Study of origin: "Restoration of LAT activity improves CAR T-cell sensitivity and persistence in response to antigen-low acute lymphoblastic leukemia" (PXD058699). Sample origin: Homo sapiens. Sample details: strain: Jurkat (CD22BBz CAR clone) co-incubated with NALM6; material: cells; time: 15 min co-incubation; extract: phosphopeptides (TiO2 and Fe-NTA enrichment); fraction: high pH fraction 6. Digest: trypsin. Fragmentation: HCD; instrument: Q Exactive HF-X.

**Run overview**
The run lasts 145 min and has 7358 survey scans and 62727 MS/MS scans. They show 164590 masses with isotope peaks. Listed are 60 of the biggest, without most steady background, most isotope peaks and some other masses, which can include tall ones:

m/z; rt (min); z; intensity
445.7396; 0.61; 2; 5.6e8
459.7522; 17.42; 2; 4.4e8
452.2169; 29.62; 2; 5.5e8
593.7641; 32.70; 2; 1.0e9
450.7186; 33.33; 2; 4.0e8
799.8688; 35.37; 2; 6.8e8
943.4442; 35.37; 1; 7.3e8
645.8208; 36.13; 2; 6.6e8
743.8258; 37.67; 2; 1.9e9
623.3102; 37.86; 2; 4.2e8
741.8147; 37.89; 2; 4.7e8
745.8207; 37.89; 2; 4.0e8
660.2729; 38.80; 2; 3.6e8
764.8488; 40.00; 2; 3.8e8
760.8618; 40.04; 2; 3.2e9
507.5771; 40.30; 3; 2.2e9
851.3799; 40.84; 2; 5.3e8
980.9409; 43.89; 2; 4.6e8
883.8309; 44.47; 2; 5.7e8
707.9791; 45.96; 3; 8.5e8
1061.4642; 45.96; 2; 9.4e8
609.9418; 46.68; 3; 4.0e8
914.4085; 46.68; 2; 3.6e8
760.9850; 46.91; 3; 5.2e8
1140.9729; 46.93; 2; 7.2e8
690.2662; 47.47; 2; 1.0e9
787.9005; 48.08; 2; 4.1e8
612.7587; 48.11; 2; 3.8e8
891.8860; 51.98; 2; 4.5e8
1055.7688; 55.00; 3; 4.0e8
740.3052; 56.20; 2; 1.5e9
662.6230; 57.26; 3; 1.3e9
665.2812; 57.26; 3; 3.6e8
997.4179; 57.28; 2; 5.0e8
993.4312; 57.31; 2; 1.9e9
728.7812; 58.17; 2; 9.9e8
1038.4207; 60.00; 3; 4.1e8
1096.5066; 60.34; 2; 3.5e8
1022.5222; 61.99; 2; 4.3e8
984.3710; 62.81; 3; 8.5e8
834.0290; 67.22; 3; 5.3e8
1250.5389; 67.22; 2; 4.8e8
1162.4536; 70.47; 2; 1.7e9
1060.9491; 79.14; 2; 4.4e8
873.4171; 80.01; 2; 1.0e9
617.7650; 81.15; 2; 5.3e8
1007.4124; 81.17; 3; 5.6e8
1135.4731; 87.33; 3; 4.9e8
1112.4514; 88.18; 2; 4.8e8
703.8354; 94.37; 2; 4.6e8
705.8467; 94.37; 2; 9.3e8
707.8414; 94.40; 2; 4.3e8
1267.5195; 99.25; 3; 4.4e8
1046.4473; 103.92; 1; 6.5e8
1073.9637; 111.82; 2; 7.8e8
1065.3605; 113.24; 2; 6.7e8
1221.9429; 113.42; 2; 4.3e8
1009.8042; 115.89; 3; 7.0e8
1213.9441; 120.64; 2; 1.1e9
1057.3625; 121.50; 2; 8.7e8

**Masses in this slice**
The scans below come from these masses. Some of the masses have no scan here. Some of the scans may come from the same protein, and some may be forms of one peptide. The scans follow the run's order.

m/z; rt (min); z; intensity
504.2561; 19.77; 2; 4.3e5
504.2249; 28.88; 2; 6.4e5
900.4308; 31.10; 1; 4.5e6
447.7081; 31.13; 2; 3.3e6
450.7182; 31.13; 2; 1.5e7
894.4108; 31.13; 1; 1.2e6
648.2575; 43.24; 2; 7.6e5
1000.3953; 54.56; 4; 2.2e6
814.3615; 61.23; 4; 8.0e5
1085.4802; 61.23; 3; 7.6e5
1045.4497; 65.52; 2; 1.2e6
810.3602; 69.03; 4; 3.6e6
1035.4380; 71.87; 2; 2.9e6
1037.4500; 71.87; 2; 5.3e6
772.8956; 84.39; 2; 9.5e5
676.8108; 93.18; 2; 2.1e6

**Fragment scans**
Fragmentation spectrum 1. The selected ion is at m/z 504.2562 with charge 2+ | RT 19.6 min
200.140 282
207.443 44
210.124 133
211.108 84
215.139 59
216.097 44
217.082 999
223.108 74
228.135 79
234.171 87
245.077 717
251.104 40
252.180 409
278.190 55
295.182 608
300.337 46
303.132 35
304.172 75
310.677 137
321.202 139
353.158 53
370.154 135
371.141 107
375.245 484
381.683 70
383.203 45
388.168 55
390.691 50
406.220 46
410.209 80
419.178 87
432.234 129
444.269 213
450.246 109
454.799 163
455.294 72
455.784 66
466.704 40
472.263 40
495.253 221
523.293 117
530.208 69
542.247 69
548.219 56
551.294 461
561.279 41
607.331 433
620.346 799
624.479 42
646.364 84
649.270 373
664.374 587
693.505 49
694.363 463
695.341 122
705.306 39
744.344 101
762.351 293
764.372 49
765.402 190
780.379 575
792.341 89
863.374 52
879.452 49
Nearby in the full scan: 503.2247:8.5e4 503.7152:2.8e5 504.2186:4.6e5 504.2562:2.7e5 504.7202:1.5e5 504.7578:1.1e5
Top candidate: QVC(+57.02)PLDNR(+6.02) (high)
Fragment matches: 295.182 is y2 +NR(+6.02), 410.209 is y3 +D, 523.293 is y4 +L, 620.346 is y5 +P, 310.677 is y5^2, 780.379 is y6 +C(+57.02), 390.691 is y6^2, 879.452 is y7 +V, 228.135 is b2 +QV, 388.168 is b3 +C(+57.02), 381.683 is y6-18^2, 210.124 is b2-18, 211.108 is b2-17, 370.154 is b3-18, 371.141 is b3-17, 200.140 is a2, 495.253 is parent-18^2

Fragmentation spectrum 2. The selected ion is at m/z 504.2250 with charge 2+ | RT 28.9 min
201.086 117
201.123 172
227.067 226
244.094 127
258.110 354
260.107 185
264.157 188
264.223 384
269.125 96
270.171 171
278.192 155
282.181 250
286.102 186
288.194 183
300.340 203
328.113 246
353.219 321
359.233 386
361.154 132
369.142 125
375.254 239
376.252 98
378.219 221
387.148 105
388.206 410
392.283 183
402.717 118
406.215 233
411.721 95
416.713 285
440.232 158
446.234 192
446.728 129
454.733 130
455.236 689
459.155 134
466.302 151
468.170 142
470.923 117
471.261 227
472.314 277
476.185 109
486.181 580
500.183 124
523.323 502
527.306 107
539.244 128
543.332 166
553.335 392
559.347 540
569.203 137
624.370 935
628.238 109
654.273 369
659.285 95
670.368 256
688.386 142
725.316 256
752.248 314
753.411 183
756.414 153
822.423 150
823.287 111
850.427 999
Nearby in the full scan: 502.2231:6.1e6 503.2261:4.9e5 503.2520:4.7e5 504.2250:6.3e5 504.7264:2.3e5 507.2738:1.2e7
Top candidate: SS(+79.97)ETMQLK(+4.03) (fairly high) or S(+79.97)SETMQLK(+4.03) (very low)
The fragments leave the site open.
Fragment matches (best match): 264.223 is y2 +LK(+4.03), 392.283 is y3 +Q, 523.323 is y4 +M, 624.370 is y5 +T, 753.411 is y6 +E, 375.254 is y3-17, 411.721 is y7-98^2, 286.102 is b3-98, 387.148 is b4-98, 455.236 is parent-98^2, 361.154 is internal TMQ

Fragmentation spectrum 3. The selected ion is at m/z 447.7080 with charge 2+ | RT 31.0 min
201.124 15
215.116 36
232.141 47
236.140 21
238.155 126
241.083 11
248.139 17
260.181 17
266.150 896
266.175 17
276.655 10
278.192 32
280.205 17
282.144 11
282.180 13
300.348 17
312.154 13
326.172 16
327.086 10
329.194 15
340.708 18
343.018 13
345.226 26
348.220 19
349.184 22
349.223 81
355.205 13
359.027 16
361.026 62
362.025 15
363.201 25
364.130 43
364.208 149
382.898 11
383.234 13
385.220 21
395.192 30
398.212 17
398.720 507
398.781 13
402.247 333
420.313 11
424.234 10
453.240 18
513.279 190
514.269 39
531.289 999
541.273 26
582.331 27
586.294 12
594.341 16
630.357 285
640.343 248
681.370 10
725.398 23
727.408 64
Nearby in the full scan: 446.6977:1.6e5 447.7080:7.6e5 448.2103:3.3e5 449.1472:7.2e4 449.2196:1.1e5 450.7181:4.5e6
Top candidate: S(+79.97)PVEGLGR (high)
Fragment matches: 232.141 is y2 +GR, 345.226 is y3 +L, 402.247 is y4 +G, 531.289 is y5 +E, 266.150 is y5^2, 630.357 is y6 +V, 727.408 is y7 +P, 364.208 is y7^2, 364.130 is b3 +S(+79.97)PV, 215.116 is y2-17, 385.220 is y4-17, 513.279 is y5-18, 514.269 is y5-17, 355.205 is y7-18^2, 395.192 is b4-98, 398.720 is parent-98^2, 326.172 is internal PVE

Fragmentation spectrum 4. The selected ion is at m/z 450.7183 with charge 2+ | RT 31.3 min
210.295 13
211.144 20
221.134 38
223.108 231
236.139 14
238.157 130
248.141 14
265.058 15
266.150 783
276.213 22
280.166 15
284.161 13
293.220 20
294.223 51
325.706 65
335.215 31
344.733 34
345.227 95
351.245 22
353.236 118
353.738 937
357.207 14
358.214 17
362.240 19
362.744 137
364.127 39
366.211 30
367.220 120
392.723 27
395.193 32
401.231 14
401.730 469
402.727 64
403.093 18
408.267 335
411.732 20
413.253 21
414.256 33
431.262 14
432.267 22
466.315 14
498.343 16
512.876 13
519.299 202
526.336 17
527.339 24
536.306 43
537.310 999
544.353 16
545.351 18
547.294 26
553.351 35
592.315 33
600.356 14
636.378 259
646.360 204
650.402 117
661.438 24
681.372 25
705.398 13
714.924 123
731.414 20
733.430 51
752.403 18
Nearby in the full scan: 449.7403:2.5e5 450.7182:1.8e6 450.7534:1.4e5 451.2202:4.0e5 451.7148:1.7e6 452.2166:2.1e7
Against scan 3, the neutral mass is about 6.02 Da heavier. The peaks in common include scan 3's b3. Shifted by that mass: that scan's y3 to 351.245, y4 to 408.267, y5 to 537.310, y6 to 636.378, y7 to 733.430.
Top candidate: S(+79.97)PVEGLGR(+6.02) (high)
Fragment matches: 351.245 is y3 +LGR(+6.02), 408.267 is y4 +G, 537.310 is y5 +E, 636.378 is y6 +V, 733.430 is y7 +P, 367.220 is y7^2, 265.058 is b2 +S(+79.97)P, 364.127 is b3 +V, 221.134 is y2-17, 519.299 is y5-18, 358.214 is y7-18^2, 266.150 is b3-98, 395.193 is b4-98, 401.730 is parent-98^2

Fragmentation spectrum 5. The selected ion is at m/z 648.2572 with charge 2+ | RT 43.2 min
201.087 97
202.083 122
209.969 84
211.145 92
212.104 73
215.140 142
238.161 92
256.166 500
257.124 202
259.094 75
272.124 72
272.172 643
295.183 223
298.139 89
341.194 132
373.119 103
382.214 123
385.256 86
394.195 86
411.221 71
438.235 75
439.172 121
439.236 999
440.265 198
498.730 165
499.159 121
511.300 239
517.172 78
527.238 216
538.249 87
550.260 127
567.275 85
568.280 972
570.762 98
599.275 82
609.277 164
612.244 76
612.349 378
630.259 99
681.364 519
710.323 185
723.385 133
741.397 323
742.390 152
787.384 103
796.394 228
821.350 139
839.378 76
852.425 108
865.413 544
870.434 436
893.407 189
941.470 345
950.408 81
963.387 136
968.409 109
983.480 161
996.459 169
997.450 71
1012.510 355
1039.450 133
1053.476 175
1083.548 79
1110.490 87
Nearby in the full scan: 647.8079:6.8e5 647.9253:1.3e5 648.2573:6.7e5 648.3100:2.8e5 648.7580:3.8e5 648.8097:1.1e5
Top candidate: GSGMS(+79.97)DLEGSGGR(+6.02) (high)
Fragment matches: 238.161 is y2 +GR(+6.02), 295.183 is y3 +G, 382.214 is y4 +S, 439.236 is y5 +G, 568.280 is y6 +E, 681.364 is y7 +L, 796.394 is y8 +D, 963.387 is y9 +S(+79.97), 202.083 is b3 +GSG, 865.413 is y9-98, 996.459 is y10-98, 498.730 is y10-98^2, 1053.476 is y11-98, 527.238 is y11-98^2, 570.762 is y12-98^2, 517.172 is b6-98, 630.259 is b7-98

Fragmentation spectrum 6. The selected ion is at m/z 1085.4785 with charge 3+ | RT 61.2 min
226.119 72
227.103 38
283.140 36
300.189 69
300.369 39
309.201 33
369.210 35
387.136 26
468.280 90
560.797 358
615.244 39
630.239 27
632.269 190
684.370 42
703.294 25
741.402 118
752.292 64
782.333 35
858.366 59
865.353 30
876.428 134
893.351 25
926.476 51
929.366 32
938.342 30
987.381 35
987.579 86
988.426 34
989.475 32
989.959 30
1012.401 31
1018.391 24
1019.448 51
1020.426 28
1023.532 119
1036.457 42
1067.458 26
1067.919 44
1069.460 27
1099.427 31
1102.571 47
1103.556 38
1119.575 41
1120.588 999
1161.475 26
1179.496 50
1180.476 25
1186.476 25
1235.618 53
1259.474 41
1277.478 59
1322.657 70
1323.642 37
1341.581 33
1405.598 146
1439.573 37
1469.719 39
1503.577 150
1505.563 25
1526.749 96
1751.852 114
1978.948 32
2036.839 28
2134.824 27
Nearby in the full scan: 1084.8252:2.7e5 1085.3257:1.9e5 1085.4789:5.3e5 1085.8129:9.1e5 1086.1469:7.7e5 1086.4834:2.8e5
Top candidate: R(+6.02)HS(+79.97)VSEM(+15.99)TSC(+57.02)PEPQGFSDPPGQGPTGTFR(+6.02) (fairly high) or R(+6.02)HSVS(+79.97)EM(+15.99)TSC(+57.02)PEPQGFSDPPGQGPTGTFR(+6.02) (very low)
The fragments leave the site open.
Fragment matches (best match): 741.402 is y7, 926.476 is y9 +GQ, 1023.532 is y10 +P, 1120.588 is y11 +P, 560.797 is y11^2, 1235.618 is y12 +D, 1322.657 is y13 +S, 1469.719 is y14 +F, 1526.749 is y15 +G, 1751.852 is y17 +PQ, 876.428 is y17^2, 989.475 is y19^2 +PE, 300.189 is b2 +R(+6.02)H, 782.333 is b6, 929.366 is b7 +M(+15.99), 1277.478 is b10 +TSC(+57.02), 1503.577 is b12 +PE, 752.292 is b12^2, 893.351 is b15^2 +PQG, 2134.824 is b18 +FSD, 1067.919 is b18^2, 1102.571 is y11-18, 1103.556 is y11-17, 369.210 is b3-98, 468.280 is b4-98, 1012.401 is b8-18, 1099.427 is b9-18, 1179.496 is b10-98, 1259.474 is b10-18, 630.239 is b10-18^2, 1405.598 is b12-98, 1439.573 is b12-64, 703.294 is b12-98^2, 2036.839 is b18-98, 1067.458 is b19-98^2, 226.119 is internal PQ, 227.103 is internal PE, 283.140 is internal PQG, 387.136 is internal C(+57.02)PE, 632.269 is internal PQGFSD

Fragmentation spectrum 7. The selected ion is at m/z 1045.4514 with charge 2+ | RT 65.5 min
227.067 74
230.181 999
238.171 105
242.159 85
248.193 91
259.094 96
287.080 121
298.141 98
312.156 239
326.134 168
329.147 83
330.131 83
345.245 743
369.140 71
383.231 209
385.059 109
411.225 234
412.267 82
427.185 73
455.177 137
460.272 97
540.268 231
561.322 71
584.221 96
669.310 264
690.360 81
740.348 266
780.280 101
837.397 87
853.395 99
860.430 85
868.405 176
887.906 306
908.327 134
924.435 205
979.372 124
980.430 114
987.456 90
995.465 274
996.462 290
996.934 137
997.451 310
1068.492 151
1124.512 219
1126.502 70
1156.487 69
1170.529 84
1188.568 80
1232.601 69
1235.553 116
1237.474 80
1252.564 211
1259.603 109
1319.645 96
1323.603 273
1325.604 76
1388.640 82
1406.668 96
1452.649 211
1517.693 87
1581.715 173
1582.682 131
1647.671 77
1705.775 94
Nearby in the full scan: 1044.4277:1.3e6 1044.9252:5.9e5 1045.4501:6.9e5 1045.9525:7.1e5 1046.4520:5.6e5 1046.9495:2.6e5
Top candidate: LS(+79.97)EVEEAQEASM(+15.99)ETDPK(+4.03)P (high)
Fragment matches: 248.193 is y2 +K(+4.03)P, 345.245 is y3 +P, 460.272 is y4 +D, 561.322 is y5 +T, 690.360 is y6 +E, 837.397 is y7 +M(+15.99), 924.435 is y8 +S, 995.465 is y9 +A, 1124.512 is y10 +E, 1252.564 is y11 +Q, 1323.603 is y12 +A, 1452.649 is y13 +E, 1581.715 is y14 +E, 230.181 is y2-18, 860.430 is y8-64, 1188.568 is y11-64, 1235.553 is y11-17, 1259.603 is y12-64, 1517.693 is y14-64, 312.156 is b3-98, 411.225 is b4-98, 540.268 is b5-98, 669.310 is b6-98, 740.348 is b7-98, 868.405 is b8-98, 997.451 is b9-98, 1068.492 is b10-98, 1647.671 is b15-98, 996.462 is parent-98^2, 259.094 is internal EE, 329.147 is internal EAQ, 330.131 is internal EEA

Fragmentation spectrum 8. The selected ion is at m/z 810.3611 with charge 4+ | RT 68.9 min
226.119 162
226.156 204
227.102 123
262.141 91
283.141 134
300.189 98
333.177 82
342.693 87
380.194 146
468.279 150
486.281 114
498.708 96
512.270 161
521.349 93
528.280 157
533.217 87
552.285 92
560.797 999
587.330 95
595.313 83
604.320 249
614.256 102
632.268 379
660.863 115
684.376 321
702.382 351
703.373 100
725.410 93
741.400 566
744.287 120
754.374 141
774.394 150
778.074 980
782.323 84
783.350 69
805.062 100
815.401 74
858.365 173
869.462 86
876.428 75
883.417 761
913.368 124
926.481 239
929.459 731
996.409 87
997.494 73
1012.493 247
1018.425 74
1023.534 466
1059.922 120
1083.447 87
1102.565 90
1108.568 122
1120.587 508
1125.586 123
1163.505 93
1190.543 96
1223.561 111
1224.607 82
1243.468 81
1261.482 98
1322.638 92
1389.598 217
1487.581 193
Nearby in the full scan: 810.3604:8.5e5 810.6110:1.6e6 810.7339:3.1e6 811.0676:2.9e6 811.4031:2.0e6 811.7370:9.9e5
Compared with scan 6, the neutral mass is about 16.00 Da lighter. Shared peaks include that scan's b6, y7, y9, y10, y11, y11^2, y13 and y17^2. Shifted by that mass, divided by the ion's charge: that scan's b7 to 913.368, b10 to 1261.482, b12 to 1487.581, b12^2 to 744.287, b18^2 to 1059.922.
Top candidate: R(+6.02)HS(+79.97)VSEMTSC(+57.02)PEPQGFSDPPGQGPTGTFR(+6.02) (medium) or R(+6.02)HSVS(+79.97)EMTSC(+57.02)PEPQGFSDPPGQGPTGTFR(+6.02) (very low)
The fragments leave the site open.
Fragment matches (best match): 486.281 is y4, 587.330 is y5 +T, 684.376 is y6 +P, 342.693 is y6^2, 741.400 is y7 +G, 869.462 is y8 +Q, 926.481 is y9 +G, 1023.534 is y10 +P, 512.270 is y10^2, 1120.587 is y11 +P, 560.797 is y11^2, 1322.638 is y13 +SD, 876.428 is y17^2, 300.189 is b2 +R(+6.02)H, 782.323 is b6, 913.368 is b7 +M, 1261.482 is b10 +TSC(+57.02), 1487.581 is b12 +PE, 744.287 is b12^2, 1059.922 is b18^2, 1102.565 is y11-18, 552.285 is y11-17^2, 468.279 is b4-98, 815.401 is b7-98, 996.409 is b8-18, 498.708 is b8-18^2, 1083.447 is b9-18, 1163.505 is b10-98, 1243.468 is b10-18, 1389.598 is b12-98, 226.119 is internal PQ, 227.102 is internal PE, 283.141 is internal PQG, 380.194 is internal PPGQ, 632.268 is internal PQGFSD

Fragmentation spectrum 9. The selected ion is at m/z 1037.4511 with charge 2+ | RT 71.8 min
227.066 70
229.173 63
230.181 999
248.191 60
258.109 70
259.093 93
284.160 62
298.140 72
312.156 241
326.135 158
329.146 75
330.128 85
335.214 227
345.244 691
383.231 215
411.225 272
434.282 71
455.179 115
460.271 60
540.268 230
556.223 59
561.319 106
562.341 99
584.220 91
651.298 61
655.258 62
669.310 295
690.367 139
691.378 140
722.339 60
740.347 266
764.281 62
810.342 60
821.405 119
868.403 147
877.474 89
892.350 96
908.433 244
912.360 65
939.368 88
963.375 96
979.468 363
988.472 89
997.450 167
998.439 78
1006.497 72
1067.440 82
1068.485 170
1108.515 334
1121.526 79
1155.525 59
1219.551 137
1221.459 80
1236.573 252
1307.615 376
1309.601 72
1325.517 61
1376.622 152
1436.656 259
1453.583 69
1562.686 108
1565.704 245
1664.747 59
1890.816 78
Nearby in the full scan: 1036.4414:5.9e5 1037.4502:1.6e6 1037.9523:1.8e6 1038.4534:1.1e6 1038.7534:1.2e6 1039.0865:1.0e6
Against scan 7, this peptide measures about 16.00 Da lighter. Recurring here: scan 7's y2, y3, y4, y5 and y6. Shifted by that mass: scan 7's y7 to 821.405, y8 to 908.433, y9 to 979.468, y10 to 1108.515, y11 to 1236.573.
Top candidate: LS(+79.97)EVEEAQEASMETDPK(+4.03)P (high)
Fragment matches: 248.191 is y2 +K(+4.03)P, 345.244 is y3 +P, 460.271 is y4 +D, 561.319 is y5 +T, 690.367 is y6 +E, 821.405 is y7 +M, 908.433 is y8 +S, 979.468 is y9 +A, 1108.515 is y10 +E, 1236.573 is y11 +Q, 1307.615 is y12 +A, 1436.656 is y13 +E, 1565.704 is y14 +E, 230.181 is y2-18, 1219.551 is y11-17, 312.156 is b3-98, 411.225 is b4-98, 540.268 is b5-98, 669.310 is b6-98, 740.347 is b7-98, 868.403 is b8-98, 997.450 is b9-98, 1068.485 is b10-98, 1155.525 is b11-98, 988.472 is parent-98^2, 258.109 is internal QE, 259.093 is internal EE, 329.146 is internal EAQ, 330.128 is internal EEA

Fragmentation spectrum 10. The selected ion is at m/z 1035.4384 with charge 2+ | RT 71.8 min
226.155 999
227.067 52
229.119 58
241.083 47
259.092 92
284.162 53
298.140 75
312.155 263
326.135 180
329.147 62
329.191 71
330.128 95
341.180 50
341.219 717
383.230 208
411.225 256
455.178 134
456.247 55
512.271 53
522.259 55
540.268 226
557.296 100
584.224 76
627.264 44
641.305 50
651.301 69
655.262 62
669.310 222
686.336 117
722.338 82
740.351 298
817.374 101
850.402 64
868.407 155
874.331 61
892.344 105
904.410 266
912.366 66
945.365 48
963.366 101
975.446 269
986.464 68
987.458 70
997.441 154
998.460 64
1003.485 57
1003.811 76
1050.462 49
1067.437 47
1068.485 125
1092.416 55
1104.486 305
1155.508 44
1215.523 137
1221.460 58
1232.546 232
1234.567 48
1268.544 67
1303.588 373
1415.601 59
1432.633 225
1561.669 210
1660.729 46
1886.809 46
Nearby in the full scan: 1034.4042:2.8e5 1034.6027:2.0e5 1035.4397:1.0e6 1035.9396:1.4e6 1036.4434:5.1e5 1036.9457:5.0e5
Compared with scan 9, this peptide measures about 4.03 Da lighter. Moved by the same mass: that scan's y3 to 341.219, y4 to 456.247, y5 to 557.296, y6 to 686.336, y7 to 817.374.
Top candidate: LS(+79.97)EVEEAQEASMETDPKP (high)
Fragment matches: 341.219 is y3 +PKP, 456.247 is y4 +D, 557.296 is y5 +T, 686.336 is y6 +E, 817.374 is y7 +M, 904.410 is y8 +S, 975.446 is y9 +A, 1104.486 is y10 +E, 1232.546 is y11 +Q, 1303.588 is y12 +A, 1432.633 is y13 +E, 1561.669 is y14 +E, 1660.729 is y15 +V, 226.155 is y2-18, 1215.523 is y11-17, 312.155 is b3-98, 411.225 is b4-98, 540.268 is b5-98, 669.310 is b6-98, 740.351 is b7-98, 868.407 is b8-98, 997.441 is b9-98, 1068.485 is b10-98, 1155.508 is b11-98, 1415.601 is b13-98, 229.119 is internal EV, 241.083 is internal EE-18, 259.092 is internal EE, 329.147 is internal EAQ, 330.128 is internal EEA, 341.180 is internal DPK

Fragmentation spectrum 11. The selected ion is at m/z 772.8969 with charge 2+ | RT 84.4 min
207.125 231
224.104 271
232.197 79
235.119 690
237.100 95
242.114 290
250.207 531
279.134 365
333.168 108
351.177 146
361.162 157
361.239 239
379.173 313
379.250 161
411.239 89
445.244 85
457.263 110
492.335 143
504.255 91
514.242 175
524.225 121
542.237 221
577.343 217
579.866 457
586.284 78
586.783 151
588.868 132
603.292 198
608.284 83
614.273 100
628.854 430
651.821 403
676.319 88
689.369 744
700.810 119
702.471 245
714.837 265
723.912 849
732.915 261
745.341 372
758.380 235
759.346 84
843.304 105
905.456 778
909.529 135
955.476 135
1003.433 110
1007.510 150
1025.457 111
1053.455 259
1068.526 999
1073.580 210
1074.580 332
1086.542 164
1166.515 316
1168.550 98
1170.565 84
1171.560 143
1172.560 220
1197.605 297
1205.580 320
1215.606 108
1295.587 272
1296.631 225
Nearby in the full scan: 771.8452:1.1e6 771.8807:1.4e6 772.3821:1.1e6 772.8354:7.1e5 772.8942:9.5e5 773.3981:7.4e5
Top candidate: unidentified

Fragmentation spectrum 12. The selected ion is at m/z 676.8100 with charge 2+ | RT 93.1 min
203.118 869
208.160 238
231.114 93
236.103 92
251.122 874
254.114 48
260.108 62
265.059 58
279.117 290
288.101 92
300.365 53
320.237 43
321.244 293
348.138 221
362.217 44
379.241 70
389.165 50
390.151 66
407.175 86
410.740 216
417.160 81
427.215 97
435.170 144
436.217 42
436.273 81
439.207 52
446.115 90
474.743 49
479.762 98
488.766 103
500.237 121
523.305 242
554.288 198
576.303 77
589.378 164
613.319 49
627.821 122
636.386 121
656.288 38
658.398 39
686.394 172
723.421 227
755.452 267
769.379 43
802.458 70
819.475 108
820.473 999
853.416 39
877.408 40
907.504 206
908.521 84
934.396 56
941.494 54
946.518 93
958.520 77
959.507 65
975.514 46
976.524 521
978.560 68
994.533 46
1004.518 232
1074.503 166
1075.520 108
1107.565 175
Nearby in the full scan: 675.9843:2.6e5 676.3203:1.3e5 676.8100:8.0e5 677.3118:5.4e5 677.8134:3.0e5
Top candidate: FMS(+79.97)SPSLSDLGK(+4.03) (high)
Fragment matches: 208.160 is y2 +GK(+4.03), 321.244 is y3 +L, 436.273 is y4 +D, 523.305 is y5 +S, 636.386 is y6 +L, 723.421 is y7 +S, 362.217 is y7^2, 820.473 is y8 +P, 410.740 is y8^2, 907.504 is y9 +S, 1074.503 is y10 +S(+79.97), 279.117 is b2 +FM, 446.115 is b3 +S(+79.97), 802.458 is y8-18, 976.524 is y10-98, 488.766 is y10-98^2, 1107.565 is y11-98, 554.288 is y11-98^2, 348.138 is b3-98, 435.170 is b4-98, 934.396 is b9-98, 251.122 is a2, 627.821 is parent-98^2, 500.237 is internal PSLSD, 613.319 is internal PSLSDL

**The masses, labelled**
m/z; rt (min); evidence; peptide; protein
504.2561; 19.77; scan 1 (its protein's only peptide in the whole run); QVC(+57.02)PLDNR(+6.02); RBX1 (rests on one peptide)
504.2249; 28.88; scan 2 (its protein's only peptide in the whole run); SS(+79.97)ETMQLK(+4.03) (site uncertain); SLC7A6 (rests on one peptide)
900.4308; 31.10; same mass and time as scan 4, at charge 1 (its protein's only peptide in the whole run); S(+79.97)PVEGLGR(+6.02); TSSC4 (rests on one peptide)
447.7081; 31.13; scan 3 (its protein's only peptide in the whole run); S(+79.97)PVEGLGR; TSSC4 (rests on one peptide)
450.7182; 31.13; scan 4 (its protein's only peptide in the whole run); S(+79.97)PVEGLGR(+6.02); TSSC4 (rests on one peptide)
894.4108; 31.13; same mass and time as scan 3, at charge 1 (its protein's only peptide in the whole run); S(+79.97)PVEGLGR; TSSC4 (rests on one peptide)
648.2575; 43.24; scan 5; GSGMS(+79.97)DLEGSGGR(+6.02); PRR5
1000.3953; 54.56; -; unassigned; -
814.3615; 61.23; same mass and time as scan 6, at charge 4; R(+6.02)HS(+79.97)VSEM(+15.99)TSC(+57.02)PEPQGFSDPPGQGPTGTFR(+6.02) (site uncertain); PRR5
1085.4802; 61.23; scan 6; R(+6.02)HS(+79.97)VSEM(+15.99)TSC(+57.02)PEPQGFSDPPGQGPTGTFR(+6.02) (site uncertain); PRR5
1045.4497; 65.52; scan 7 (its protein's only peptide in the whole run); LS(+79.97)EVEEAQEASM(+15.99)ETDPK(+4.03)P; THOC7 (rests on one peptide)
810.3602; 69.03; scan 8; R(+6.02)HS(+79.97)VSEMTSC(+57.02)PEPQGFSDPPGQGPTGTFR(+6.02) (site uncertain); PRR5
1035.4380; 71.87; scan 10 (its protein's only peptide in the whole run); LS(+79.97)EVEEAQEASMETDPKP; THOC7 (rests on one peptide)
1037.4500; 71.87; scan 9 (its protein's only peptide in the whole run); LS(+79.97)EVEEAQEASMETDPK(+4.03)P; THOC7 (rests on one peptide)
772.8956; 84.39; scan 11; unassigned; -
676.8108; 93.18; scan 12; FMS(+79.97)SPSLSDLGK(+4.03); PRR5

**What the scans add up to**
- Scans 5, 6, 8 and 12: 3 peptides of Proline-rich protein 5 (PRR5, P85299). These scans cover residues 9-20, 280-308 and 372-384 of its 388 residues.